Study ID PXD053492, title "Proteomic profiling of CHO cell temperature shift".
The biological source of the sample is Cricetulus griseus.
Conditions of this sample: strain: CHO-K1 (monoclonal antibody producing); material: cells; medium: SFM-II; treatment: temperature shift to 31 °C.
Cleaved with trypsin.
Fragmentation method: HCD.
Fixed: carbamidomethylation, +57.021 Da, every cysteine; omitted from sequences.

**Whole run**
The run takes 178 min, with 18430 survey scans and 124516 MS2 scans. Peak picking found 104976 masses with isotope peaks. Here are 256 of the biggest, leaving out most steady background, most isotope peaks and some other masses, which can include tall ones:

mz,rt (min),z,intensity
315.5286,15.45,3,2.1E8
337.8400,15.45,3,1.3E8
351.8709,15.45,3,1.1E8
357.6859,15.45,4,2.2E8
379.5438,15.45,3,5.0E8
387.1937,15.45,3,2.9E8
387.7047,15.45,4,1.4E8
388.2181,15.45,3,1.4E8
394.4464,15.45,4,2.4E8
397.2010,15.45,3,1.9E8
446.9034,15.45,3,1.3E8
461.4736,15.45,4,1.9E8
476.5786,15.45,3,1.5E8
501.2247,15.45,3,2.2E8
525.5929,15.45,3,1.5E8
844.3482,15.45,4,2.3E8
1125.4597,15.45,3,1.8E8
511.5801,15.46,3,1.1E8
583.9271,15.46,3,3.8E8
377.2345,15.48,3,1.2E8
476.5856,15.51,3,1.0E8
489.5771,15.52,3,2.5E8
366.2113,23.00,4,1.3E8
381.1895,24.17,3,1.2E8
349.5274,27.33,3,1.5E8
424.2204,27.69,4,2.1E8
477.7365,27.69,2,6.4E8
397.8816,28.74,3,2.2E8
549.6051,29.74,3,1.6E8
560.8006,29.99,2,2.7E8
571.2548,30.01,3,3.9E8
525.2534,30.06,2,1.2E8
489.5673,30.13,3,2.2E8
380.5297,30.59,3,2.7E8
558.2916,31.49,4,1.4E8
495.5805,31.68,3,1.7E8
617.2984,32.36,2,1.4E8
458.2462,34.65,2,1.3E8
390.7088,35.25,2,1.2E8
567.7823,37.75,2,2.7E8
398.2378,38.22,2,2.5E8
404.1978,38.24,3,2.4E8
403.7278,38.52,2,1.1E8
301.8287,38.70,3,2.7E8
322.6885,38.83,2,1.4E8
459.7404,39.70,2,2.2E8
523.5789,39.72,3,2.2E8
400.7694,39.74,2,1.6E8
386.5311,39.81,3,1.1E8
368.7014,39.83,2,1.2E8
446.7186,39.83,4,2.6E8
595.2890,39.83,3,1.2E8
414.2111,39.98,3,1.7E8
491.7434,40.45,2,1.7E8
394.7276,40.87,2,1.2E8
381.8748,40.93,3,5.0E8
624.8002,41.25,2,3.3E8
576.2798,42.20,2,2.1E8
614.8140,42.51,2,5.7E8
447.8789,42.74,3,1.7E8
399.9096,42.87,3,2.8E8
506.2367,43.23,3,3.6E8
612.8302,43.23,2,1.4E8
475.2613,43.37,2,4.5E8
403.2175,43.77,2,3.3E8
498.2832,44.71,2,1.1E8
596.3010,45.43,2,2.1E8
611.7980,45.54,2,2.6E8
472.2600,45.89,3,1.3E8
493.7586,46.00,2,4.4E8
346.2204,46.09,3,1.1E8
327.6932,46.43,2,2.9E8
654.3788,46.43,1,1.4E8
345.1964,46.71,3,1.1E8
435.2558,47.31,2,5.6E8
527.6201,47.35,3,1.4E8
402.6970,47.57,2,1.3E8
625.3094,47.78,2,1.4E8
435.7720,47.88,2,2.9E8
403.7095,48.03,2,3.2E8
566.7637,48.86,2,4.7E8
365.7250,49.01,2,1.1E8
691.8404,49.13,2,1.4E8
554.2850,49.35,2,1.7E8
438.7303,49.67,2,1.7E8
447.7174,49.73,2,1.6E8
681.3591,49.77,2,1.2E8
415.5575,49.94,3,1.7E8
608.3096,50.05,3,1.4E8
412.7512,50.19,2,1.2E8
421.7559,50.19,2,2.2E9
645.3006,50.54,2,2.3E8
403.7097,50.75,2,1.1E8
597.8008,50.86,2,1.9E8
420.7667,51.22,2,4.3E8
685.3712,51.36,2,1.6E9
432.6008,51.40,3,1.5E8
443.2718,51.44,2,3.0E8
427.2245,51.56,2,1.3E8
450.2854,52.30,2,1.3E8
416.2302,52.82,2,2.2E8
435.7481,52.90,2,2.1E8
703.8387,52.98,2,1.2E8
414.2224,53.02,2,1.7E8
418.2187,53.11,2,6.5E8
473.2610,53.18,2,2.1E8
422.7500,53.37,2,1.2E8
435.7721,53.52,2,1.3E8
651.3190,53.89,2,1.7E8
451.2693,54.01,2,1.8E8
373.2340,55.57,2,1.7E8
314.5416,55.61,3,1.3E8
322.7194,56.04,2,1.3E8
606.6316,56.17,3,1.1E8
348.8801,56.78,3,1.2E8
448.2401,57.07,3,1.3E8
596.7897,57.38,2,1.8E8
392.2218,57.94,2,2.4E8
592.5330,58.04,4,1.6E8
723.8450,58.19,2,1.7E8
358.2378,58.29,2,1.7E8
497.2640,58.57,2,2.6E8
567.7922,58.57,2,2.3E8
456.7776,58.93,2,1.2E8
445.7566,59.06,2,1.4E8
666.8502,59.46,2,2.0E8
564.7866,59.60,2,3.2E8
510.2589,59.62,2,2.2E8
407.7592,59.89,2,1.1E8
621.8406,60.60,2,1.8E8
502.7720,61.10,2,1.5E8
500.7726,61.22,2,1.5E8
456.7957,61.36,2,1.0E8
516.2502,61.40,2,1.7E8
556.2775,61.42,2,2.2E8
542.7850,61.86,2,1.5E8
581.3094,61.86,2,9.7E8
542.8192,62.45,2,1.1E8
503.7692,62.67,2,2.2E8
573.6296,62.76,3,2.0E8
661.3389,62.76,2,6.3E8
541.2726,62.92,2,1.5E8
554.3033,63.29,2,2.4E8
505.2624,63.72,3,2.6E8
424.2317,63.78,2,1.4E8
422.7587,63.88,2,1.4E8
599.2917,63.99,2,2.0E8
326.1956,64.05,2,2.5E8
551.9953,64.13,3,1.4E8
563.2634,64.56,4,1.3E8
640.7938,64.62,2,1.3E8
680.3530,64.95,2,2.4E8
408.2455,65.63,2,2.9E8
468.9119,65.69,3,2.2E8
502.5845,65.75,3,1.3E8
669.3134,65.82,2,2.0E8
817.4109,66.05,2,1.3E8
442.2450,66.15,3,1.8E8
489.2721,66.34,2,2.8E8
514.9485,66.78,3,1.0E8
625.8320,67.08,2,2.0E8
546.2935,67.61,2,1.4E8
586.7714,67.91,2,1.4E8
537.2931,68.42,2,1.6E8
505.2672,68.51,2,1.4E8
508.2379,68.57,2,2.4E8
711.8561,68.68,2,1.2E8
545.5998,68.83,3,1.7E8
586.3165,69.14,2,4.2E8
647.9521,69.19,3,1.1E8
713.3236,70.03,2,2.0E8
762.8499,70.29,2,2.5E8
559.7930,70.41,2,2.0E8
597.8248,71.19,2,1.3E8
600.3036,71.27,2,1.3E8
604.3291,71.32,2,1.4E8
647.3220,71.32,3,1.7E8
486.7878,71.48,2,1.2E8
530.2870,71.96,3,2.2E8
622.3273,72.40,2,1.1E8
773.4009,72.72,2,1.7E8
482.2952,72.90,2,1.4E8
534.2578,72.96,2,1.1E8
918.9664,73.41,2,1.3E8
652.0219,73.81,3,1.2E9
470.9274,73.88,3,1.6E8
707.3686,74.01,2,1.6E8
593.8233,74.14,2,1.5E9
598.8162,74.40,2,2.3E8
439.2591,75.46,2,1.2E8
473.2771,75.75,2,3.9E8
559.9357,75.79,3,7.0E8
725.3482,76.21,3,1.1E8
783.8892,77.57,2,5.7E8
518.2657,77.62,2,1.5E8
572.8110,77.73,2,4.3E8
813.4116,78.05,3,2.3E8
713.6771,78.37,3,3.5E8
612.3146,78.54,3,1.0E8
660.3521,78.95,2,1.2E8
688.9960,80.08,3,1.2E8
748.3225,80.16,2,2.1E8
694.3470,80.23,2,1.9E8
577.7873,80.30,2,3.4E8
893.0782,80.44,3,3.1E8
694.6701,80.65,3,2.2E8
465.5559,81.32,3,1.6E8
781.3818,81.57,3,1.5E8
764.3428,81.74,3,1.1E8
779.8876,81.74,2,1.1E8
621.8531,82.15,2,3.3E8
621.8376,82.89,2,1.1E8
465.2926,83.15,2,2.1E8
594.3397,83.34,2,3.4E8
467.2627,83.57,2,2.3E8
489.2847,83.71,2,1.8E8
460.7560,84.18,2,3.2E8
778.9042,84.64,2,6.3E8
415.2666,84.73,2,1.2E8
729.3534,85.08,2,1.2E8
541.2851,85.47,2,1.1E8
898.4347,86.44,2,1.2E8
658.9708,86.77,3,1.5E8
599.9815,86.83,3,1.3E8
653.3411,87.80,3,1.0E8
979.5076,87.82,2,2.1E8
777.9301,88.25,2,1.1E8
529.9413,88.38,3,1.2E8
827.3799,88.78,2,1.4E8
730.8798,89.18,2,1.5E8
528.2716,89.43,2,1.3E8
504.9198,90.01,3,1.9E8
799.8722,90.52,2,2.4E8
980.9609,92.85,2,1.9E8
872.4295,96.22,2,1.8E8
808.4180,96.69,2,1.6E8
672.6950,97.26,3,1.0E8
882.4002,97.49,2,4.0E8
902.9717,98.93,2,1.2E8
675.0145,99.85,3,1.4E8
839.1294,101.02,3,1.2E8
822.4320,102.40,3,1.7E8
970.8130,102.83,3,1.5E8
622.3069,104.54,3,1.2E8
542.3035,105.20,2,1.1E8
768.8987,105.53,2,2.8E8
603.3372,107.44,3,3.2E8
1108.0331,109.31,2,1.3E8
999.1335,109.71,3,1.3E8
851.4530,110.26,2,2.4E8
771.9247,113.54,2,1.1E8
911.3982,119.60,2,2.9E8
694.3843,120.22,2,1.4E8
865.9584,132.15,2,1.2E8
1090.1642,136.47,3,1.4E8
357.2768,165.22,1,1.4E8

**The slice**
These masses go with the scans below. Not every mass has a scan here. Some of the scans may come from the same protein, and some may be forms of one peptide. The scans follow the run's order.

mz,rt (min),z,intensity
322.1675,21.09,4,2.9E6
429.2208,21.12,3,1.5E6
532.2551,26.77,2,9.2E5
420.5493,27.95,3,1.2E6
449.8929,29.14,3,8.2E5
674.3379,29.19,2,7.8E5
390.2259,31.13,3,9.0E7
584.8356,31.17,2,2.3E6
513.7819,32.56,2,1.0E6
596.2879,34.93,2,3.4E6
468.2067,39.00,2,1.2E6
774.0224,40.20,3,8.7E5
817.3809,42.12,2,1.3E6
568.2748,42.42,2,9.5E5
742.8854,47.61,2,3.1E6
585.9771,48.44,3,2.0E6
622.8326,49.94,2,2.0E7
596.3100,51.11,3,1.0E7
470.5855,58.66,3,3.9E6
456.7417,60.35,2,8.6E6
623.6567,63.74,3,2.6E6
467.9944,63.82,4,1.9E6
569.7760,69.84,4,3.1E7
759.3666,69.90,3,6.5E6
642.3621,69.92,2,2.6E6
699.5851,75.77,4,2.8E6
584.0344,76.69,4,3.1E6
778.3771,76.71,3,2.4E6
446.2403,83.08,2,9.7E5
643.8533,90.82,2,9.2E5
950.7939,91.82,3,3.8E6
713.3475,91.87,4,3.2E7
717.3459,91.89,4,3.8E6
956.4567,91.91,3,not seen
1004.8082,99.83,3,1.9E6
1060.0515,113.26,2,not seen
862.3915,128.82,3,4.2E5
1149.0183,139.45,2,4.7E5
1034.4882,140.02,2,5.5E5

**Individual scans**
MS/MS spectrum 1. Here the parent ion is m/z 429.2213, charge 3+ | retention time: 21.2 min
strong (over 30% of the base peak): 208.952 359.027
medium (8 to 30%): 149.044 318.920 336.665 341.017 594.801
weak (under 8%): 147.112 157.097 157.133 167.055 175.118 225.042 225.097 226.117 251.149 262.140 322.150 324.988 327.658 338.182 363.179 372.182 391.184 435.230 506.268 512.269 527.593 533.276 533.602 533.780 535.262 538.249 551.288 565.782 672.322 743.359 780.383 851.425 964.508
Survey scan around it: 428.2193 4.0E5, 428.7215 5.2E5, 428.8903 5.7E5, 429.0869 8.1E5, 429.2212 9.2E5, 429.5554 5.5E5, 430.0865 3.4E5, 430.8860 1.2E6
Matches:
1. PSHLANKFEDK | 0.99
From: Protein disulfide-isomerase (A0A8C2LPG3)
Explained peaks: 147.112 is y(1), 157.097 is a(2), 262.140 is y(2), 322.150 is b(3), 391.184 is y(3), 435.230 is b(4), 506.268 is b(5), 538.249 is y(4), 551.288 is y(9)++, 594.801 is y(10)++, 780.383 is y(6), 851.425 is y(7), 964.508 is y(8)

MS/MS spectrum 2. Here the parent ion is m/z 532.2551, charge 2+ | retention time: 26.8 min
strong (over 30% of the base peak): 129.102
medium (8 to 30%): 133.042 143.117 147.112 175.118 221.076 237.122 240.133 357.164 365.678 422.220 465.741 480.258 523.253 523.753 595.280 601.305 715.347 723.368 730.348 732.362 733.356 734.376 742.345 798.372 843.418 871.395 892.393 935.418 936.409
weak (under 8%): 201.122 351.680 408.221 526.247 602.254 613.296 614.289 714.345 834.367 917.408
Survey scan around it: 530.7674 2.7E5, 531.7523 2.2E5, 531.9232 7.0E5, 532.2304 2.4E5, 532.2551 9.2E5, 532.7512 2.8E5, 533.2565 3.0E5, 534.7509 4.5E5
Matches:
1. KTFSHELSD | 0.99
From: Protein disulfide-isomerase (A0A8C2LPG3)
Explained peaks: 221.076 is y(2), 357.164 is b(6)-NH3++, 365.678 is b(6)++, 422.220 is b(7)++, 465.741 is b(8)++, 523.253 is p-H2O++, 601.305 is b(5), 730.348 is b(6), 834.367 is y(7), 917.408 is y(8)-H2O, 935.418 is y(8)

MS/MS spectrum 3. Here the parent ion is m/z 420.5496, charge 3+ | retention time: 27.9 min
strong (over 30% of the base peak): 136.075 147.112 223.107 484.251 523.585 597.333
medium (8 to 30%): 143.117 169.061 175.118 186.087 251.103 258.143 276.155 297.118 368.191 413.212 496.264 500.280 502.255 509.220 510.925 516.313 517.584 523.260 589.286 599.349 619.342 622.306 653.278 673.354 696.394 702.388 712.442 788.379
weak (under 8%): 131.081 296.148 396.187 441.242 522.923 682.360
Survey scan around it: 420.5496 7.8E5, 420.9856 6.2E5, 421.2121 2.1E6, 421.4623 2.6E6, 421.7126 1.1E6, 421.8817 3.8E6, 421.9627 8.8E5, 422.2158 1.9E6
Matches:
1. SYQGQVIAHEK | 0.99
From: Melanoma inhibitory activity protein 2 (LOC100768570, A0A9J7JU02)
Explained peaks: 136.075 is immonium Y, 147.112 is y(1), 186.087 is QG internal, 223.107 is a(2), 251.103 is b(2), 258.143 is y(2)-H2O, 276.155 is y(2), 396.187 is y(3)-NH3, 413.212 is y(3), 441.242 is y(8)++, 484.251 is y(4), 496.264 is y(9)-H2O++, 597.333 is y(5), 696.394 is y(6)
Probable second peptide in the scan: HWGQIAK (2+), giving 509.220 is b(4), 516.313 is y(5), 622.306 is b(5), 702.388 is y(6)

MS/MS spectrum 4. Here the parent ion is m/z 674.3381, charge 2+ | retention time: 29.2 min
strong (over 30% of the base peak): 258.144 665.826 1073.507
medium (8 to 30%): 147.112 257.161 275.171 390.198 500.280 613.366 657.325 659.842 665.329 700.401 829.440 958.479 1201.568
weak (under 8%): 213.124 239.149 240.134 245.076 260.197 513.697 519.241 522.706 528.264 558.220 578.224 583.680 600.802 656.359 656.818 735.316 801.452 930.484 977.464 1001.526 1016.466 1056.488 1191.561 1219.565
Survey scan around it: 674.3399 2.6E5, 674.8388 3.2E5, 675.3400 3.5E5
Matches:
1. RITELSEEDQK | 0.99
From: Nucleolar GTP-binding protein 1 (Gtpbp4, G3GR93)
Explained peaks: 147.112 is y(1), 245.076 is ED internal, 257.161 is y(2)-H2O, 258.144 is y(2)-NH3, 275.171 is y(2), 390.198 is y(3), 500.280 is b(4), 519.241 is y(4), 613.366 is b(5), 665.329 is p-H2O++, 665.826 is p-NH3++, 700.401 is b(6), 735.316 is y(6), 829.440 is b(7), 930.484 is a(8), 958.479 is b(8), 1056.488 is b(9)-NH3, 1073.507 is b(9), 1191.561 is y(10), 1201.568 is b(10)

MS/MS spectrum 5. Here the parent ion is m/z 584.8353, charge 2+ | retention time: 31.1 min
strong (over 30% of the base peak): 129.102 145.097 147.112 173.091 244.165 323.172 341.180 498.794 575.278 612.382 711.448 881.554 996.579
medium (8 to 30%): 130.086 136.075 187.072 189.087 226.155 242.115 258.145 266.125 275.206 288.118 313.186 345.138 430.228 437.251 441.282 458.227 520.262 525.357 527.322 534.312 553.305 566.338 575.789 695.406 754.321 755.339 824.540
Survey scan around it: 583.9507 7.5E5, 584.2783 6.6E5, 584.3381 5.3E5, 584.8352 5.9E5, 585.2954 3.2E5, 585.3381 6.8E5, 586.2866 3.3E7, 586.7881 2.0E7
Matches:
1. TADGIVSHLKK | 0.99
From: Protein disulfide-isomerase (A0A8C2LPG3)
Explained peaks: 129.102 is y(1)-H2O, 130.086 is y(1)-NH3, 145.097 is a(2), 147.112 is y(1), 173.091 is b(2), 187.072 is AD internal, 275.206 is y(2), 288.118 is b(3), 345.138 is b(4), 430.228 is a(5), 437.251 is IVSH internal, 441.282 is y(8)++, 458.227 is b(5), 498.794 is y(9)++, 534.312 is y(10)++, 612.382 is y(5), 711.448 is y(6), 824.540 is y(7), 881.554 is y(8), 996.579 is y(9)

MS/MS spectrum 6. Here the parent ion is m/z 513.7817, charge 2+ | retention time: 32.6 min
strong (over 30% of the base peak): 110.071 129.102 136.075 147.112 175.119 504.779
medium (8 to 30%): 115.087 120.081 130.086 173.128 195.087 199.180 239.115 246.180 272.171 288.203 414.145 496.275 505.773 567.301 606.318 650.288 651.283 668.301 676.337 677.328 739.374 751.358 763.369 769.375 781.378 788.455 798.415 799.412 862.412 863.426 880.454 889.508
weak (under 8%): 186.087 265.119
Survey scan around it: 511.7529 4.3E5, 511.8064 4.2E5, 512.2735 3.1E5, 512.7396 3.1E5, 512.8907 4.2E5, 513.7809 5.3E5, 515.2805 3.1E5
Matches:
1. HTNVESLVK | 0.99
From: Protein disulfide-isomerase (A0A8C2LPG3)
Explained peaks: 110.071 is immonium H, 129.102 is y(1)-H2O, 130.086 is y(1)-NH3, 147.112 is y(1), 239.115 is b(2), 246.180 is y(2), 504.779 is p-H2O++, 650.288 is b(6)-H2O, 651.283 is b(6)-NH3, 668.301 is b(6), 763.369 is b(7)-H2O, 781.378 is b(7), 788.455 is y(7), 863.426 is b(8)-NH3, 880.454 is b(8), 889.508 is y(8)

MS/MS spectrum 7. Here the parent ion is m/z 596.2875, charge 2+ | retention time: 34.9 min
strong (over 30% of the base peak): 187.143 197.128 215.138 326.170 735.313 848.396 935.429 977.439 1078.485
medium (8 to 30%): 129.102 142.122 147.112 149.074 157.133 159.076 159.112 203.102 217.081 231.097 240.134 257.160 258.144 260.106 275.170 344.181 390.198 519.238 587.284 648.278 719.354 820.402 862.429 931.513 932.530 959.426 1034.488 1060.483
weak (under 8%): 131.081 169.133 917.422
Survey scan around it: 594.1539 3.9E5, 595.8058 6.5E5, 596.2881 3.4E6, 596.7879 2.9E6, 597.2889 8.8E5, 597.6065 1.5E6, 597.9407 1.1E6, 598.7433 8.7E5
Compared with scan 4, the neutral mass is about 156.10 Da lighter. Shared peaks include scan 4's y(1), y(2), y(3), y(4) and y(6). Shifted by that mass: scan 4's b(4) to 344.181 (b(3) here).
Matches:
1. ITELSEEDQK | 0.99
From: Nucleolar GTP-binding protein 1 (Gtpbp4, G3GR93)
Explained peaks: 129.102 is y(1)-H2O, 147.112 is y(1), 187.143 is a(2), 197.128 is b(2)-H2O, 203.102 is TE-CO internal, 215.138 is b(2), 217.081 is SE internal, 231.097 is TE internal, 257.160 is y(2)-H2O, 258.144 is y(2)-NH3, 275.170 is y(2), 326.170 is b(3)-H2O, 344.181 is b(3), 390.198 is y(3), 519.238 is y(4), 587.284 is p-H2O++, 648.278 is y(5), 735.313 is y(6), 848.396 is y(7), 959.426 is y(8)-H2O, 977.439 is y(8), 1060.483 is y(9)-H2O, 1078.485 is y(9)
Probable second peptide in the scan: ASVDTSNIEEK (2+), giving 159.076 is b(2), 719.354 is y(6), 820.402 is y(7), 917.422 is b(9), 935.429 is y(8)

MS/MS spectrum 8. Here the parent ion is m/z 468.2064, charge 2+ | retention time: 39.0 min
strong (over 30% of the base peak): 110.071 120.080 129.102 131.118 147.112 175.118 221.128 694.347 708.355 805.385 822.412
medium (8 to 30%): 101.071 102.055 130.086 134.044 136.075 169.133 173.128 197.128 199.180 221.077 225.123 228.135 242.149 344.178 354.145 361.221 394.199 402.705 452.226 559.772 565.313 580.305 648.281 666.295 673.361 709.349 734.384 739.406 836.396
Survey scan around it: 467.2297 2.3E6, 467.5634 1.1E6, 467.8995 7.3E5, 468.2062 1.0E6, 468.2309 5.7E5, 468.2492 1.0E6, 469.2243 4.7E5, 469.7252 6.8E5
Matches: no confident match

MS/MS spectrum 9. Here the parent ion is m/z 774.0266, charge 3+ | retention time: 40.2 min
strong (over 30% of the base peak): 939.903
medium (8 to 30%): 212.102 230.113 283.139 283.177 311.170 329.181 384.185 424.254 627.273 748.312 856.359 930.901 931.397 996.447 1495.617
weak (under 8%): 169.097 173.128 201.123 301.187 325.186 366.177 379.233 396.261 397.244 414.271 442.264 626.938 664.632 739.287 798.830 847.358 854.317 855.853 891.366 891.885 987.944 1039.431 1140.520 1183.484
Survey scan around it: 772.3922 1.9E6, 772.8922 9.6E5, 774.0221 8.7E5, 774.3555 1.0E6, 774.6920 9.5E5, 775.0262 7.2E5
Matches:
1. GATVLPANTPGSAGSGKDQCCSGK | 0.90
From: Oxysterol-binding protein (A0A8C2QMY1)
Explained peaks: 169.097 is PA internal, 173.128 is TV-CO internal, 201.123 is TV internal, 212.102 is b(3)-H2O, 230.113 is b(3), 283.139 is PAN internal, 301.187 is a(4), 311.170 is b(4)-H2O, 329.181 is b(4), 384.185 is PANT internal, 414.271 is a(5), 424.254 is b(5)-H2O, 442.264 is b(5), 739.287 is y(6), 748.312 is y(15)++, 798.830 is y(16)++, 847.358 is y(17)-NH3++, 854.317 is y(7), 855.853 is y(17)++, 856.359 is y(17)++ iso1, 891.366 is y(18)++, 930.901 is y(19)-H2O++, 931.397 is y(19)-NH3++, 939.903 is y(19)++, 987.944 is y(20)-NH3++, 996.447 is y(20)++, 1039.431 is y(9), 1183.484 is y(11), 1495.617 is y(15)

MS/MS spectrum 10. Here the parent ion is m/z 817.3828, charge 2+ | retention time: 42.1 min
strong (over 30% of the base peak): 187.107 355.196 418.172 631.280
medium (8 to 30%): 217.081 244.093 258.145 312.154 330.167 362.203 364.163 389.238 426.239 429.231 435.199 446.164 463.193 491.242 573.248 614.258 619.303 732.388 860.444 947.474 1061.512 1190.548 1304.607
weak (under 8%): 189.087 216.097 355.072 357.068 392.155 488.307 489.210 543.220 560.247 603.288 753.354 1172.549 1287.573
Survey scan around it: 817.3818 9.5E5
Matches:
1. DTLNENSQLQESQK | 0.99
From: Melanoma inhibitory activity protein 2 (LOC100768570, A0A9J7JU02)
Explained peaks: 189.087 is a(2), 217.081 is b(2), 258.145 is y(2)-NH3, 312.154 is b(3)-H2O, 330.167 is b(3), 362.203 is y(3), 491.242 is y(4), 573.248 is b(5), 619.303 is y(5), 732.388 is y(6), 860.444 is y(7), 947.474 is y(8), 1061.512 is y(9), 1172.549 is y(10)-H2O, 1190.548 is y(10), 1287.573 is y(11)-NH3, 1304.607 is y(11)

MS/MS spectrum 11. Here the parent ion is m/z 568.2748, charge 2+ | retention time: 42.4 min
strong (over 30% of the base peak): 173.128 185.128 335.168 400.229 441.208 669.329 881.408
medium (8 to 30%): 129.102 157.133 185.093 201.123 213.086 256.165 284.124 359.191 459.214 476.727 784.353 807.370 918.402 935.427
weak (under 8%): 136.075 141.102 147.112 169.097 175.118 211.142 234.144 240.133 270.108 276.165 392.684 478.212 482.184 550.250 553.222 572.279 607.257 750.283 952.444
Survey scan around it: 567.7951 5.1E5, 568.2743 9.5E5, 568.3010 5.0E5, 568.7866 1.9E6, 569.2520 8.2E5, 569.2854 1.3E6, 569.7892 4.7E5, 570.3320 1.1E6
Matches:
1. SIQSLEDESK | 0.99
From: Melanoma inhibitory activity protein 2 (LOC100768570, A0A9J7JU02)
Explained peaks: 129.102 is y(1)-H2O, 147.112 is y(1), 173.128 is a(2), 201.123 is b(2), 234.144 is y(2), 459.214 is y(8)-H2O++, 478.212 is y(4), 607.257 is y(5), 807.370 is y(7), 918.402 is y(8)-NH3, 935.427 is y(8)
Probable second peptide in the scan: LAAPDPGDPQR (2+), giving 175.118 is y(1), 185.128 is b(2), 256.165 is b(3), 400.229 is y(3), 572.279 is y(5), 669.329 is y(6), 784.353 is y(7), 881.408 is y(8), 952.444 is y(9)

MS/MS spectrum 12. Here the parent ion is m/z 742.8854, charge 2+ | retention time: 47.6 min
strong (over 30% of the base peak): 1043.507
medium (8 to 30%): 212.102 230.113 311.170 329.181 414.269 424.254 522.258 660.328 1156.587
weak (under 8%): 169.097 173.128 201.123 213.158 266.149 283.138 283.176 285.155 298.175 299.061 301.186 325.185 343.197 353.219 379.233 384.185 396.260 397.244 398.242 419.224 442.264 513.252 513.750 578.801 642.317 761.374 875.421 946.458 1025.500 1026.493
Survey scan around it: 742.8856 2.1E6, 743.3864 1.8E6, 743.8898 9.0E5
Compared with scan 9, the neutral mass is about 835.30 Da lighter. Shared peaks include scan 9's b(3), b(4) and b(5). Shifted by that mass, divided by the ion's charge: scan 9's y(15) to 660.328 (y(8) here), y(19)++ to 522.258 (y(12)++ here), y(20)++ to 578.801 (y(13)++ here).
Matches:
1. GATVLPANTPGSAGSGK | 0.99
From: Oxysterol-binding protein (A0A8C2QMY1)
Explained peaks: 169.097 is PA internal, 173.128 is TV-CO internal, 201.123 is TV internal, 212.102 is b(3)-H2O, 213.158 is VL internal, 230.113 is b(3), 283.138 is PAN internal, 301.186 is a(4), 311.170 is b(4)-H2O, 329.181 is b(4), 384.185 is PANT internal, 414.269 is a(5), 419.224 is y(5), 424.254 is b(5)-H2O, 442.264 is b(5), 513.252 is y(12)-H2O++, 513.750 is y(12)-NH3++, 522.258 is y(12)++, 578.801 is y(13)++, 642.317 is y(8)-H2O, 660.328 is y(8), 761.374 is y(9), 875.421 is y(10), 946.458 is y(11), 1025.500 is y(12)-H2O, 1043.507 is y(12), 1156.587 is y(13)

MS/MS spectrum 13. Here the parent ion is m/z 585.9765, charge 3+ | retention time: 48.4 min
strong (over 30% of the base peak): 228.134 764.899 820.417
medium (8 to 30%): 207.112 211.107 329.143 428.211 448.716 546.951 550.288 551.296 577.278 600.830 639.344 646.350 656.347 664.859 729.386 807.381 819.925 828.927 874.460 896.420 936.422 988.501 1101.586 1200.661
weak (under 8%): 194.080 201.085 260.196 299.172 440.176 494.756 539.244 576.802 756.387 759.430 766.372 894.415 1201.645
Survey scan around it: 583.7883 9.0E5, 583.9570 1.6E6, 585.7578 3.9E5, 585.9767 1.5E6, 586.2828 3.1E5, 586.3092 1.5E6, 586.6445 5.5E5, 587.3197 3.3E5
Matches:
1. VQAEQVLNDKENQIK | 0.99
From: Melanoma inhibitory activity protein 2 (LOC100768570, A0A9J7JU02)
Explained peaks: 201.085 is AE internal, 211.107 is b(2)-NH3, 228.134 is b(2), 260.196 is y(2), 299.172 is b(3), 329.143 is QAE internal, 428.211 is b(4), 494.756 is y(8)++, 539.244 is b(5)-NH3, 551.296 is y(9)++, 600.830 is y(10)++, 656.347 is y(11)-NH3++, 664.859 is y(11)++, 729.386 is y(12)++, 756.387 is y(13)-NH3++, 759.430 is y(6), 764.899 is y(13)++, 819.925 is y(14)-H2O++, 820.417 is y(14)-NH3++, 828.927 is y(14)++, 874.460 is y(7), 988.501 is y(8), 1101.586 is y(9), 1200.661 is y(10)

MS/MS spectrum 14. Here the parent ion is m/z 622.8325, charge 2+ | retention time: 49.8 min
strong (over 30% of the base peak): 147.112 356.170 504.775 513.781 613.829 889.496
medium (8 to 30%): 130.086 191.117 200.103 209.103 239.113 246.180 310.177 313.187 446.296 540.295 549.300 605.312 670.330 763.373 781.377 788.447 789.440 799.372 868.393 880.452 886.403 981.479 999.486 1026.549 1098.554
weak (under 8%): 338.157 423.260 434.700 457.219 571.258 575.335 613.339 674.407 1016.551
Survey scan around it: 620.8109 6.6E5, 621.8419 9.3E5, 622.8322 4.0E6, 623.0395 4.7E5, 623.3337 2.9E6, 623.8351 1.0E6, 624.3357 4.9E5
Compared with scan 6, the neutral mass is about 218.10 Da heavier. Recurring here: that scan's y(1), y(2), y(7) and y(8). Moved by the same mass: scan 6's b(2) to 457.219 (b(4) here), b(6) to 886.403 (b(8) here), b(7) to 999.486 (b(9) here), b(8) to 1098.554 (b(10) here).
Matches:
1. FAHTNVESLVK | 0.99
From: Protein disulfide-isomerase (A0A8C2LPG3)
Explained peaks: 130.086 is y(1)-NH3, 147.112 is y(1), 191.117 is a(2), 209.103 is AH internal, 239.113 is HT internal, 246.180 is y(2), 338.157 is b(3)-H2O, 356.170 is b(3), 434.700 is b(8)-H2O++, 446.296 is y(4), 457.219 is b(4), 504.775 is y(9)-H2O++, 513.781 is y(9)++, 540.295 is y(10)-H2O++, 549.300 is y(10)++, 571.258 is b(5), 575.335 is y(5), 613.829 is p-H2O++, 670.330 is b(6), 674.407 is y(6), 788.447 is y(7), 799.372 is b(7), 868.393 is b(8)-H2O, 886.403 is b(8), 889.496 is y(8), 981.479 is b(9)-H2O, 999.486 is b(9), 1026.549 is y(9), 1098.554 is b(10)

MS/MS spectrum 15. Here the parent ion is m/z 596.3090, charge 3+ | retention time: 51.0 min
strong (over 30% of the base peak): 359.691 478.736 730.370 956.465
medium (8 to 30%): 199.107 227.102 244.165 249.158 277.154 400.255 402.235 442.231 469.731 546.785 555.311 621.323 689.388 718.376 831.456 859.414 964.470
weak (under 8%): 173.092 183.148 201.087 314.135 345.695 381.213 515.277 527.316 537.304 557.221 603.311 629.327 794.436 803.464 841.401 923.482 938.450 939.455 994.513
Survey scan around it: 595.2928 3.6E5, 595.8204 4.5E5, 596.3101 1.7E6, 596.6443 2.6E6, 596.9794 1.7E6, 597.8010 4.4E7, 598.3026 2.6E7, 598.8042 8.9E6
Matches:
1. YLKSEPIPETNDGPVK | 0.99
From: Protein disulfide-isomerase (A0A8C2LPG3)
Explained peaks: 199.107 is EP-CO internal, 227.102 is EP internal, 249.158 is a(2), 277.154 is b(2), 314.135 is SEP internal, 359.691 is b(6)++, 400.255 is y(4), 442.231 is KSEP internal, 469.731 is y(9)-H2O++, 478.736 is y(9)++, 515.277 is y(5), 557.221 is PETND internal, 603.311 is b(5)-H2O, 621.323 is b(5), 629.327 is y(6), 718.376 is b(6), 730.370 is y(7), 803.464 is a(7), 831.456 is b(7), 841.401 is y(8)-H2O, 859.414 is y(8), 938.450 is y(9)-H2O, 939.455 is y(9)-H2O iso1, 956.465 is y(9)

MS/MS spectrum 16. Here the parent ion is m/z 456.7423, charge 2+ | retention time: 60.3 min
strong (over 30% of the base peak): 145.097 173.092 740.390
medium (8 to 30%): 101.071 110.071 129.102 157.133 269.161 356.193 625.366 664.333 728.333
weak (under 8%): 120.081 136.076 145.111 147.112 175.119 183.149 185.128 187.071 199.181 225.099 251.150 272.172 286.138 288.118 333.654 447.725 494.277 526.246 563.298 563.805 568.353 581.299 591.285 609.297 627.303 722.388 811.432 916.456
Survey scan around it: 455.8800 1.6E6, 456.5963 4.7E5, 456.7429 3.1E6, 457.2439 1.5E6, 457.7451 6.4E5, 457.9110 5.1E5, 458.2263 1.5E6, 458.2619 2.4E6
Against scan 5, the neutral mass is about 256.19 Da lighter. Recurring here: that scan's b(2) and b(3). Shifted by that mass: that scan's y(5) to 356.193 (y(3) here), y(8) to 625.366 (y(6) here), y(9) to 740.390 (y(7) here).
Matches:
1. TADGIVSHL | 0.99
From: Protein disulfide-isomerase (A0A8C2LPG3)
Explained peaks: 110.071 is immonium H, 145.097 is a(2), 173.092 is b(2), 187.071 is AD internal, 225.099 is SH internal, 251.150 is y(2)-H2O, 269.161 is y(2), 286.138 is DGI internal, 288.118 is b(3), 356.193 is y(3), 625.366 is y(6), 722.388 is y(7)-H2O, 740.390 is y(7), 811.432 is y(8)

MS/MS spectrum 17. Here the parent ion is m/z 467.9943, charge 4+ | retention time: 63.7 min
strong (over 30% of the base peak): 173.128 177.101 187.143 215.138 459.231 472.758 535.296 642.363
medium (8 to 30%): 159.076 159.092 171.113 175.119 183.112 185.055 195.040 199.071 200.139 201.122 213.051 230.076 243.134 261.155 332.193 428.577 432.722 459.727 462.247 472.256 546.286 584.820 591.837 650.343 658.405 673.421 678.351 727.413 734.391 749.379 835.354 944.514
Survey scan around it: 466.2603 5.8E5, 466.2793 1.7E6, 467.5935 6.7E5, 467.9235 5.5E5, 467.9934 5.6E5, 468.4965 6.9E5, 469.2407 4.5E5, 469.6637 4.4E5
Matches:
1. DNGEGITLFRPSHLANK | 0.90
From: Protein disulfide-isomerase (A0A8C2LPG3)
Explained peaks: 213.051 is b(2)-NH3, 230.076 is b(2), 261.155 is y(2), 332.193 is y(3), 428.577 is y(11)+++, 535.296 is y(9)++, 591.837 is y(10)++, 642.363 is y(11)++, 727.413 is y(13)++

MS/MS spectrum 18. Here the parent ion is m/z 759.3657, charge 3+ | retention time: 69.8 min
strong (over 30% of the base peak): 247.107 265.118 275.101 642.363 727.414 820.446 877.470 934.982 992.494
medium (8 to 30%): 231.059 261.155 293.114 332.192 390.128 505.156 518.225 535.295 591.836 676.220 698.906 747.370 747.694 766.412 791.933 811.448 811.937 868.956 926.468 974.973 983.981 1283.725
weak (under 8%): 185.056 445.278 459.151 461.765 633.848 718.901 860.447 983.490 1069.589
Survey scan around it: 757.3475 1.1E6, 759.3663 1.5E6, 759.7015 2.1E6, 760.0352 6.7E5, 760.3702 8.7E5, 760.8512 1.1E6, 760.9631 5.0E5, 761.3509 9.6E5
Compared with scan 17, the neutral mass is about 407.13 Da heavier. Shared peaks include scan 17's y(2), y(3), y(9)++, y(10)++, y(11)++ and y(13)++.
Matches:
1. EYDDNGEGITLFRPSHLANK | 0.99
From: Protein disulfide-isomerase (A0A8C2LPG3)
Explained peaks: 231.059 is DD internal, 261.155 is y(2), 265.118 is a(2), 275.101 is b(2)-H2O, 293.114 is b(2), 332.192 is y(3), 390.128 is b(3)-H2O, 445.278 is y(4), 461.765 is y(8)++, 505.156 is b(4)-H2O, 535.295 is y(9)++, 591.836 is y(10)++, 633.848 is y(11)-NH3++, 642.363 is y(11)++, 676.220 is b(6)-H2O, 698.906 is y(12)++, 718.901 is y(13)-NH3++, 727.414 is y(13)++, 766.412 is y(7), 791.933 is y(14)++, 811.448 is y(15)-H2O++, 811.937 is y(15)-NH3++, 820.446 is y(15)++, 868.956 is y(16)-NH3++, 877.470 is y(16)++, 926.468 is y(17)-NH3++, 934.982 is y(17)++, 983.490 is y(18)-H2O++, 983.981 is y(18)-NH3++, 992.494 is y(18)++, 1069.589 is y(9), 1283.725 is y(11)

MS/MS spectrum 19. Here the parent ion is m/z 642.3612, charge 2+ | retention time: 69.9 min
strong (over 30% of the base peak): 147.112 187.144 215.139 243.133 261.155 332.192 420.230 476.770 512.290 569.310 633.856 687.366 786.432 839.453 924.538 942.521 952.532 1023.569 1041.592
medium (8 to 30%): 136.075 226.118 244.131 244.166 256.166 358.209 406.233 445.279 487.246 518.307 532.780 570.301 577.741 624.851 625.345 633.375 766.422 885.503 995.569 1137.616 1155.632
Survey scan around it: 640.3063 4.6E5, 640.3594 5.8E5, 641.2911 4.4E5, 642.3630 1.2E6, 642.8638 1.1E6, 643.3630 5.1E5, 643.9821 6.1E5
Compared with scan 18, the neutral mass is about 992.37 Da lighter. The two peak together, so the shorter may have broken off the longer in the ion source. Shared peaks include scan 18's y(2), y(3), y(4) and y(7).
Matches:
1. TLFRPSHLANK | 0.99
From: Protein disulfide-isomerase (A0A8C2LPG3)
Explained peaks: 147.112 is y(1), 187.144 is a(2), 215.139 is b(2), 244.131 is y(2)-NH3, 261.155 is y(2), 332.192 is y(3), 420.230 is b(7)++, 445.279 is y(4), 476.770 is b(8)++, 512.290 is b(9)++, 518.307 is b(4), 569.310 is b(10)++, 633.856 is p-NH3++, 766.422 is y(7), 839.453 is b(7), 924.538 is a(8), 952.532 is b(8), 1023.569 is b(9), 1137.616 is b(10)

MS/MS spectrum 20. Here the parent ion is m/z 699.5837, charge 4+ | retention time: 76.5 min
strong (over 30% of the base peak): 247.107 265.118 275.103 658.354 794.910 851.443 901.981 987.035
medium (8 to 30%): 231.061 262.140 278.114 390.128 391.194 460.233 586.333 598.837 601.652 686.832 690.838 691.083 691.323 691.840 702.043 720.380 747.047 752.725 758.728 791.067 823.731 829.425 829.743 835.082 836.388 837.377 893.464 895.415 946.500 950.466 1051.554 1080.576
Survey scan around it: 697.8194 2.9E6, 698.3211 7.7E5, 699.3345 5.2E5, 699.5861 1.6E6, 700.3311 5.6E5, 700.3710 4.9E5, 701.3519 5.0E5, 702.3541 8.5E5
Relative to scan 18, this peptide measures about 519.23 Da heavier. Shifted by that mass, divided by the ion's charge: scan 18's y(9)++ to 794.910 (y(13)++ here), y(10)++ to 851.443 (y(14)++ here), y(11)++ to 901.981 (y(15)++ here), y(13)++ to 987.035 (y(17)++ here), y(14)++ to 1051.554 (y(18)++ here).
Matches:
1. EYDDNGEGITLFRPSHLANKFEDK | 0.90
From: Protein disulfide-isomerase (A0A8C2LPG3)
Explained peaks: 231.061 is DD internal, 262.140 is y(2), 265.118 is a(2), 275.103 is b(2)-H2O, 390.128 is b(3)-H2O, 601.652 is y(15)+++, 658.354 is y(17)+++, 720.380 is y(19)+++, 794.910 is y(13)++, 835.082 is y(22)+++, 851.443 is y(14)++, 893.464 is y(15)-NH3++, 901.981 is y(15)++, 946.500 is y(8)-H2O, 987.035 is y(17)++, 1051.554 is y(18)++

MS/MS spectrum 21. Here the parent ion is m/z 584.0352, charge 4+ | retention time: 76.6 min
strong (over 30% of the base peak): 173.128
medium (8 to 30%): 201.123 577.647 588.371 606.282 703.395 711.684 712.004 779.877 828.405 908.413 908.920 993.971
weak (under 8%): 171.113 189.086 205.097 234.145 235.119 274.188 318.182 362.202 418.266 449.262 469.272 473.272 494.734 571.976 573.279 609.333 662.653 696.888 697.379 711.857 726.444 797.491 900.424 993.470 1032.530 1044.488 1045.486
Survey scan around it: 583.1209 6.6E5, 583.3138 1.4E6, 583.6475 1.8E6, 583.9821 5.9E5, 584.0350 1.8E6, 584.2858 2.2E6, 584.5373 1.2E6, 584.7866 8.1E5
Matches:
1. SIFGICPHMTEDNKDLIQSK | 0.99
From: Protein disulfide-isomerase (A0A8C2LPG3)
Explained peaks: 171.113 is GI internal, 173.128 is a(2), 201.123 is b(2), 205.097 is FG internal, 234.145 is y(2), 235.119 is PH internal, 318.182 is IFG internal, 362.202 is y(3), 473.272 is y(8)++, 588.371 is y(5), 662.653 is y(17)+++, 703.395 is y(6), 711.684 is y(18)+++, 779.877 is y(13)++, 828.405 is y(14)++, 908.413 is y(15)++, 908.920 is y(15)++ iso1, 993.470 is y(17)++, 993.971 is y(17)++ iso1

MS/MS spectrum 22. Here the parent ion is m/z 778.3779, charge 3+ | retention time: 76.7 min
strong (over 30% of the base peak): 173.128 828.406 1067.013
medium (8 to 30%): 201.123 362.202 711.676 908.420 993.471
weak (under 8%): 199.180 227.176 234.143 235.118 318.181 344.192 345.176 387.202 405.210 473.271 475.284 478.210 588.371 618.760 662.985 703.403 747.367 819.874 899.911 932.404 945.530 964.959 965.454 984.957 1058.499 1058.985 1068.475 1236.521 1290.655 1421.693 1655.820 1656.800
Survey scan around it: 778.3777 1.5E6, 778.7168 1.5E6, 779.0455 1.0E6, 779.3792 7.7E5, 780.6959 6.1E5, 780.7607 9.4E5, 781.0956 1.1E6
The same neutral mass as scan 21, in a different charge state and at about the same time. Shared peaks include that scan's y(3), y(5), y(6), y(8)++, y(14)++, y(15)++, y(17)++ and y(18)+++.
Matches:
1. SIFGICPHMTEDNKDLIQSK | 0.99
From: Protein disulfide-isomerase (A0A8C2LPG3)
Explained peaks: 173.128 is a(2), 199.180 is LI-CO internal, 201.123 is b(2), 227.176 is LI internal, 234.143 is y(2), 235.118 is PH internal, 318.181 is IFG internal, 344.192 is y(3)-H2O, 345.176 is y(3)-NH3, 362.202 is y(3), 387.202 is b(4)-H2O, 405.210 is b(4), 473.271 is y(8)++, 475.284 is y(4), 478.210 is FGIC internal, 588.371 is y(5), 703.403 is y(6), 711.676 is y(18)+++, 828.406 is y(14)++, 899.911 is y(15)-NH3++, 908.420 is y(15)++, 945.530 is y(8), 964.959 is y(16)++, 965.454 is y(16)++ iso1, 984.957 is y(17)-NH3++, 993.471 is y(17)++, 1058.499 is y(18)-NH3++, 1067.013 is y(18)++, 1290.655 is y(11), 1421.693 is y(12), 1655.820 is y(14)

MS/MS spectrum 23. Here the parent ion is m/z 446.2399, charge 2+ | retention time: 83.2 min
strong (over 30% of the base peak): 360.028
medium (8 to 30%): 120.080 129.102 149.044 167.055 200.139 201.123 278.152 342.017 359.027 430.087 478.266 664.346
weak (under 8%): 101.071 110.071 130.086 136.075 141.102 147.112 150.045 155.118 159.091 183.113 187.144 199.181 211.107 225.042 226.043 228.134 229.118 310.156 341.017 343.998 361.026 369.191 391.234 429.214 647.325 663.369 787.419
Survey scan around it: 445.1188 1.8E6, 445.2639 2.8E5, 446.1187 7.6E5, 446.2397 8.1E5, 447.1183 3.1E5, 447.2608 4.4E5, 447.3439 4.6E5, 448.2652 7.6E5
Matches:
1. NLWSIMK | 0.99
From: Oxysterol-binding protein (A0A8C2QMY1)
Explained peaks: 129.102 is y(1)-H2O, 130.086 is y(1)-NH3, 147.112 is y(1), 159.091 is immonium W, 200.139 is a(2), 211.107 is b(2)-NH3, 228.134 is b(2), 278.152 is y(2), 391.234 is y(3), 478.266 is y(4), 647.325 is y(5)-NH3, 664.346 is y(5)

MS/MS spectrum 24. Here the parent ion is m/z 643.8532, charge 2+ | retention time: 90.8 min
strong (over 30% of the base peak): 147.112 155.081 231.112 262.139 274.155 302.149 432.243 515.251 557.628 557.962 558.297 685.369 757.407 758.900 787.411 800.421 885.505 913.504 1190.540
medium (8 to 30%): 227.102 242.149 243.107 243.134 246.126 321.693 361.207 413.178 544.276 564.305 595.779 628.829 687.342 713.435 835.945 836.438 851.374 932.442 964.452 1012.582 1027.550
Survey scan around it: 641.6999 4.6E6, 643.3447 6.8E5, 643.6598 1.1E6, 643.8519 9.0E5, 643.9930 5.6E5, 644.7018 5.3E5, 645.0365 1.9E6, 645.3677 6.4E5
Matches:
1. CLADILVATPGR isolated at M+1 | 0.45
2. RSLHLDKSSSR isolated at M+1 | 0.05
3. something else | 0.50
The evidence is split between these peptides.
From: ATP-dependent RNA helicase (Ddx51, A0A3L7HMZ7), if the peptide is right
Explained peaks (best match): 246.126 is a(2), 713.435 is y(7), 1012.582 is y(10)

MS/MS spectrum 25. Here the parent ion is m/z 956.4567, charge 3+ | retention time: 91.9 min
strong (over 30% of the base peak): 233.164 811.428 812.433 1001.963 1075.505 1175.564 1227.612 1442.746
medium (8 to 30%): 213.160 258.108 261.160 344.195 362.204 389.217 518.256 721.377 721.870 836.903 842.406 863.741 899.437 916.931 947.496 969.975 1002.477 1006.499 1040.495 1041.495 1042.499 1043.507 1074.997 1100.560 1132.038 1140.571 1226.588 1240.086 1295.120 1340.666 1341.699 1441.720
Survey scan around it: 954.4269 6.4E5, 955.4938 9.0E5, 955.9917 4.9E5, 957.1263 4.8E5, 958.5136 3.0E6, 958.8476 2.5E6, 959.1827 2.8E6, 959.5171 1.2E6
Matches:
1. FIQESIFGICPHM(ox)TEDN(deam)KDLIQSK | 0.75
2. something else | 0.25
From: Protein disulfide-isomerase (A0A8C2LPG3), if the peptide is right
Explained peaks: 233.164 is a(2), 261.160 is b(2), 344.195 is y(3)-H2O, 362.204 is y(3), 389.217 is b(3), 518.256 is b(4), 836.903 is y(14)++, 1001.963 is y(17)++, 1043.507 is y(18)-CH4SO++, 1075.505 is y(18)++, 1132.038 is y(19)++, 1175.564 is y(20)++, 1240.086 is y(21)++, 1295.120 is y(22)-H2O++

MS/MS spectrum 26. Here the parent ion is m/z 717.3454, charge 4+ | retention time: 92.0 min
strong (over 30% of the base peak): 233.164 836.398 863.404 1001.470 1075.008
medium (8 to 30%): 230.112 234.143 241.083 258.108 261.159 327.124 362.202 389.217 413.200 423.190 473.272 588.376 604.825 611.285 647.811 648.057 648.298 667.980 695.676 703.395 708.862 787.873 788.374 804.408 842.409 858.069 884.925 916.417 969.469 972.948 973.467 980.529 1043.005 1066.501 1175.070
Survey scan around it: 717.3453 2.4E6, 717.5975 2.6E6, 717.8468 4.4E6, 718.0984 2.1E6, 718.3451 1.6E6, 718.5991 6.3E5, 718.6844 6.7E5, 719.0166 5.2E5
Compared with scan 22, this peptide measures about 533.24 Da heavier. Recurring here: scan 22's y(2), y(3), y(5), y(6) and y(8)++.
Matches:
1. FIQESIFGICPHM(ox)TEDNKDLIQSK | 0.99
From: Protein disulfide-isomerase (A0A8C2LPG3)
Explained peaks: 230.112 is QE-CO internal, 233.164 is a(2), 234.143 is y(2), 258.108 is QE internal, 261.159 is b(2), 362.202 is y(3), 389.217 is b(3), 473.272 is y(8)++, 588.376 is y(5), 611.285 is y(15)+++, 667.980 is y(17)+++, 703.395 is y(6), 787.873 is y(13)++, 788.374 is y(13)++ iso1, 836.398 is y(14)++, 916.417 is y(15)++, 969.469 is y(17)-CH4SO++, 972.948 is y(16)++, 1001.470 is y(17)++, 1043.005 is y(18)-CH4SO++, 1066.501 is y(18)-NH3++, 1075.008 is y(18)++, 1175.070 is y(20)++

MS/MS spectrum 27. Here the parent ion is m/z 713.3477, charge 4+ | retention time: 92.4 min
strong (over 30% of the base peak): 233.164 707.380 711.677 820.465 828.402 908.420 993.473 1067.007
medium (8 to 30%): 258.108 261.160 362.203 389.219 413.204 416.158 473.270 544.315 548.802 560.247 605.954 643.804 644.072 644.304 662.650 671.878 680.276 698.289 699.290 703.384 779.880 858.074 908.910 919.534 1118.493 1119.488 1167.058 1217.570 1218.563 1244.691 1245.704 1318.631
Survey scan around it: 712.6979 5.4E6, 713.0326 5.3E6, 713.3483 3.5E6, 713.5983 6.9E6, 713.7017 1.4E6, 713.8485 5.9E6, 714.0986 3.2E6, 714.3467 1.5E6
Relative to scan 26, this peptide measures about 15.99 Da lighter. Recurring here: scan 26's b(2), b(3), y(3) and y(8)++. Moved by the same mass, divided by the ion's charge: that scan's y(13)++ to 779.880, y(14)++ to 828.402, y(15)++ to 908.420, y(15)+++ to 605.954, y(17)++ to 993.473.
Matches:
1. FIQESIFGICPHMTEDNKDLIQSK | 0.90
From: Protein disulfide-isomerase (A0A8C2LPG3)
Explained peaks: 233.164 is a(2), 258.108 is QE internal, 261.160 is b(2), 362.203 is y(3), 389.219 is b(3), 473.270 is y(8)++, 605.954 is y(15)+++, 662.650 is y(17)+++, 711.677 is y(18)+++, 779.880 is y(13)++, 828.402 is y(14)++, 908.420 is y(15)++, 993.473 is y(17)++, 1067.007 is y(18)++, 1167.058 is y(20)++
Probable second peptide in the scan: TGPCPQGPPPEVVIYQQLR (3+), giving 416.158 is b(4), 698.289 is b(7), 707.380 is y(5), 820.465 is y(6), 919.534 is y(7), 1118.493 is b(11), 1244.691 is y(10)

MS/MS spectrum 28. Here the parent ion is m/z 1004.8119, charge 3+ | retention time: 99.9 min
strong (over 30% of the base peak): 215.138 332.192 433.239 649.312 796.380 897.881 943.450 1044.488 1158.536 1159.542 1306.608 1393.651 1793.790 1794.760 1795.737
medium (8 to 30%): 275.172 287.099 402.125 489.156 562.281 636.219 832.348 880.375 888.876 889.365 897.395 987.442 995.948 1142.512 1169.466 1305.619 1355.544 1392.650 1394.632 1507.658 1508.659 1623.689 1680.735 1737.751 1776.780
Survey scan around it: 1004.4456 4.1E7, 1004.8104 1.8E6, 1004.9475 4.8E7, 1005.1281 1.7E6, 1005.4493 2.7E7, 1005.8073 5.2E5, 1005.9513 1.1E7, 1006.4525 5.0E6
Matches: none found

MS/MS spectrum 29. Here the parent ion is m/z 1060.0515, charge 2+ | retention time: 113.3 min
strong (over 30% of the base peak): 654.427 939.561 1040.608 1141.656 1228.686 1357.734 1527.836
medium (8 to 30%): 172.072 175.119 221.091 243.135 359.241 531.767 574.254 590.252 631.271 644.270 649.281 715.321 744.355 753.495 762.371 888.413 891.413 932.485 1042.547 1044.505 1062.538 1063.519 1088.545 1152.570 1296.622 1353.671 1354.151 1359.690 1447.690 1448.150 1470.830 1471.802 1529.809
Matches:
1. ELSDFGLESTTGEVPVVAIR | 0.99
From: Protein disulfide-isomerase (A0A8C2LPG3)
Explained peaks: 175.119 is y(1), 243.135 is b(2), 359.241 is y(3), 574.254 is b(5)-H2O, 631.271 is b(6)-H2O, 649.281 is b(6), 654.427 is y(6), 744.355 is b(7)-H2O, 753.495 is y(7), 762.371 is b(7), 891.413 is b(8), 939.561 is y(9), 1040.608 is y(10), 1141.656 is y(11), 1228.686 is y(12), 1357.734 is y(13), 1470.830 is y(14), 1527.836 is y(15)

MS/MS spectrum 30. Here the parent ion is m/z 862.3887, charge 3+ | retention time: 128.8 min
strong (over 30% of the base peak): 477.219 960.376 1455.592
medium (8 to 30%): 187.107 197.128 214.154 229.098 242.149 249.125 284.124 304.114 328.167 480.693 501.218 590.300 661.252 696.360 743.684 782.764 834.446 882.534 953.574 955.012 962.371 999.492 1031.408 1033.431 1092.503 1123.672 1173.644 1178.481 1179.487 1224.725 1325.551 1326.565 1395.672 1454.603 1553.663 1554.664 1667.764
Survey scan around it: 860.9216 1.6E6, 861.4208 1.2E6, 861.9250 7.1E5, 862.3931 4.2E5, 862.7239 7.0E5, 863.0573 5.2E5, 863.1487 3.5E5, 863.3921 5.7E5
Matches:
1. VSDTGSAGLMLVEFFAPW(ox)CGHCK | 0.85
2. VSDTGSAGLMLVEFFAP(ox)WCGHCK | 0.05
The site of the modification is ambiguous.
From: Protein disulfide-isomerase (A0A8C2LPG3)
Explained peaks (best match): 187.107 is b(2), 242.149 is AGL internal, 284.124 is b(3)-H2O, 304.114 is SDT internal, 480.693 is y(7)++, 501.218 is y(4), 661.252 is y(5), 960.376 is y(7), 1031.408 is y(8), 1178.481 is y(9), 1179.487 is y(9) iso1, 1325.551 is y(10), 1326.565 is y(10) iso1, 1454.603 is y(11), 1553.663 is y(12), 1554.664 is y(12) iso1

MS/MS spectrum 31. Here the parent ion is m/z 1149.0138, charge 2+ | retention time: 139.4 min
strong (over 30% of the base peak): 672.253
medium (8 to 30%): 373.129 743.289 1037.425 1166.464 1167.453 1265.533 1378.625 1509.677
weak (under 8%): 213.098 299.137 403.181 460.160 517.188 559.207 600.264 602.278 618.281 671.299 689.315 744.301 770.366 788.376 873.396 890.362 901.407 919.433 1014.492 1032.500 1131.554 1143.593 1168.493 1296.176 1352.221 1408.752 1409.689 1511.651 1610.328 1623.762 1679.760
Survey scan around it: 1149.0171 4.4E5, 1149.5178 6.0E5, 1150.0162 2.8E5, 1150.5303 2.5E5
Compared with scan 30, this peptide measures about 288.13 Da lighter. Moved by the same mass: that scan's y(5) to 373.129 (y(3) here), y(7) to 672.253 (y(5) here), y(8) to 743.289 (y(6) here), y(9) to 890.362 (y(7) here), y(10) to 1037.425 (y(8) here).
Matches:
1. VSDTGSAGLMLVEFFAP(ox)WCGH | 0.95
From: Protein disulfide-isomerase (A0A8C2LPG3)
Explained peaks: 213.098 is y(2), 373.129 is y(3), 403.181 is b(4), 460.160 is P(ox)WC internal, 517.188 is P(ox)WCG internal, 559.207 is y(4), 600.264 is b(7)-H2O, 618.281 is b(7), 672.253 is y(5), 743.289 is y(6), 770.366 is b(9)-H2O, 788.376 is b(9), 890.362 is y(7), 901.407 is b(10)-H2O, 919.433 is b(10), 1014.492 is b(11)-H2O, 1032.500 is b(11), 1037.425 is y(8), 1131.554 is b(12), 1166.464 is y(9), 1265.533 is y(10), 1378.625 is y(11), 1509.677 is y(12), 1679.760 is y(14)

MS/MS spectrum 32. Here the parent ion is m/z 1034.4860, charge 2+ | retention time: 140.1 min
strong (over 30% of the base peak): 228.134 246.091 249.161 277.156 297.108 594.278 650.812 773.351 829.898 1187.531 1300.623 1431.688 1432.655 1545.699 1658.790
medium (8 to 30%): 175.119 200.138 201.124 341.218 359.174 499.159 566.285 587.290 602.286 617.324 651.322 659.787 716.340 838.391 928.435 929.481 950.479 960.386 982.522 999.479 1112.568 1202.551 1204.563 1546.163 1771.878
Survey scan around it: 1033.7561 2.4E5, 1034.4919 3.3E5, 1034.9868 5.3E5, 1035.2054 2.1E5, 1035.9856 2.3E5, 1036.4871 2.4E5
Matches:
1. LDDIHPFYADLMNILYD | 0.90
From: Nucleolar GTP-binding protein 1 (Gtpbp4, G3GR93)
Explained peaks: 200.138 is NI-CO internal, 201.124 is a(2), 228.134 is NI internal, 246.091 is MN internal, 249.161 is LY-CO internal, 277.156 is LY internal, 297.108 is y(2), 341.218 is NIL internal, 359.174 is LMN internal, 594.278 is b(5), 650.812 is b(11)++, 716.340 is b(12)++, 773.351 is b(13)++, 829.898 is b(14)++, 1187.531 is b(10), 1300.623 is b(11), 1431.688 is b(12), 1545.699 is b(13), 1658.790 is b(14), 1771.878 is b(15)

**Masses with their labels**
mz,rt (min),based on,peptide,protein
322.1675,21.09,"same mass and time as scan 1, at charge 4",PSHLANKFEDK,Protein disulfide-isomerase (A0A8C2LPG3)
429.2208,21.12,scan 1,PSHLANKFEDK,Protein disulfide-isomerase (A0A8C2LPG3)
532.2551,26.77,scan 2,KTFSHELSD,Protein disulfide-isomerase (A0A8C2LPG3)
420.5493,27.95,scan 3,SYQGQVIAHEK,Melanoma inhibitory activity protein 2 (A0A9J7JU02)
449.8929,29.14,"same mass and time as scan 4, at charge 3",RITELSEEDQK,Gtpbp4
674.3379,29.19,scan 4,RITELSEEDQK,Gtpbp4
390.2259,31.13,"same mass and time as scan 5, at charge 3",TADGIVSHLKK,Protein disulfide-isomerase (A0A8C2LPG3)
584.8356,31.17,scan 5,TADGIVSHLKK,Protein disulfide-isomerase (A0A8C2LPG3)
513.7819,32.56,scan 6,HTNVESLVK,Protein disulfide-isomerase (A0A8C2LPG3)
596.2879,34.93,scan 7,ITELSEEDQK,Gtpbp4
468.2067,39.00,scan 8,unknown,-
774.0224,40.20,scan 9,GATVLPANTPGSAGSGKDQCCSGK,Oxysterol-binding protein (A0A8C2QMY1)
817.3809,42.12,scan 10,DTLNENSQLQESQK,Melanoma inhibitory activity protein 2 (A0A9J7JU02)
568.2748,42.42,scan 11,SIQSLEDESK,Melanoma inhibitory activity protein 2 (A0A9J7JU02)
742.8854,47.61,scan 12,GATVLPANTPGSAGSGK,Oxysterol-binding protein (A0A8C2QMY1)
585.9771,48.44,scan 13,VQAEQVLNDKENQIK,Melanoma inhibitory activity protein 2 (A0A9J7JU02)
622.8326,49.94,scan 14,FAHTNVESLVK,Protein disulfide-isomerase (A0A8C2LPG3)
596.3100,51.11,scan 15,YLKSEPIPETNDGPVK,Protein disulfide-isomerase (A0A8C2LPG3)
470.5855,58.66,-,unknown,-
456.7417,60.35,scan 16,TADGIVSHL,Protein disulfide-isomerase (A0A8C2LPG3)
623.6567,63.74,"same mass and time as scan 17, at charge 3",DNGEGITLFRPSHLANK,Protein disulfide-isomerase (A0A8C2LPG3)
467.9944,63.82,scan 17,DNGEGITLFRPSHLANK,Protein disulfide-isomerase (A0A8C2LPG3)
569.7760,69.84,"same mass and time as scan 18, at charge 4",EYDDNGEGITLFRPSHLANK,Protein disulfide-isomerase (A0A8C2LPG3)
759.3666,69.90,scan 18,EYDDNGEGITLFRPSHLANK,Protein disulfide-isomerase (A0A8C2LPG3)
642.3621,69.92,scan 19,TLFRPSHLANK,Protein disulfide-isomerase (A0A8C2LPG3)
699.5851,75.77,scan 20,EYDDNGEGITLFRPSHLANKFEDK,Protein disulfide-isomerase (A0A8C2LPG3)
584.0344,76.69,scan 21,SIFGICPHMTEDNKDLIQSK,Protein disulfide-isomerase (A0A8C2LPG3)
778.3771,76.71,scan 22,SIFGICPHMTEDNKDLIQSK,Protein disulfide-isomerase (A0A8C2LPG3)
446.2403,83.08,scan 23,NLWSIMK,Oxysterol-binding protein (A0A8C2QMY1)
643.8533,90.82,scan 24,CLADILVATPGR isolated at M+1 (only a guess),"Ddx51, if the peptide is right"
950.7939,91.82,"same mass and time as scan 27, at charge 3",FIQESIFGICPHMTEDNKDLIQSK,Protein disulfide-isomerase (A0A8C2LPG3)
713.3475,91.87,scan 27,FIQESIFGICPHMTEDNKDLIQSK,Protein disulfide-isomerase (A0A8C2LPG3)
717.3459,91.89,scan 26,FIQESIFGICPHM(ox)TEDNKDLIQSK,Protein disulfide-isomerase (A0A8C2LPG3)
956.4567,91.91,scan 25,FIQESIFGICPHM(ox)TEDN(deam)KDLIQSK (uncertain),"Protein disulfide-isomerase (A0A8C2LPG3), if the peptide is right"
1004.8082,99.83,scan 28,unknown,-
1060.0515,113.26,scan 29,ELSDFGLESTTGEVPVVAIR,Protein disulfide-isomerase (A0A8C2LPG3)
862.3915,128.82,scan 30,VSDTGSAGLMLVEFFAPW(ox)CGHCK (site uncertain),Protein disulfide-isomerase (A0A8C2LPG3)
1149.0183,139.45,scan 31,VSDTGSAGLMLVEFFAP(ox)WCGH,Protein disulfide-isomerase (A0A8C2LPG3)
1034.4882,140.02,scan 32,LDDIHPFYADLMNILYD,Gtpbp4

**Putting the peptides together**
- Scans 1, 2, 5, 6, 14, 15, 16, 17, 18, 19, 20, 21, 22, 26, 27, 29, 30 and 31: 16 peptides of Protein disulfide-isomerase (A0A8C2LPG3). These scans cover residues 39-61, 120-130, 184-218, 235-258, 305-329 and 364-379 of its 505 residues. Scan 25 may belong here too.
- Scans 3, 10, 11 and 13: 4 peptides of Melanoma inhibitory activity protein 2 (LOC100768570, A0A9J7JU02). These scans cover residues 780-789, 818-831, 859-873 and 1056-1066 of its 1371 residues.
- Scans 4, 7 and 32: 3 peptides of Nucleolar GTP-binding protein 1 (Gtpbp4, G3GR93). These scans cover residues 72-88 and 295-305 of its 634 residues.
- Scans 9, 12 and 23: 3 peptides of Oxysterol-binding protein (A0A8C2QMY1). These scans cover residues 322-345 and 416-422 of its 805 residues.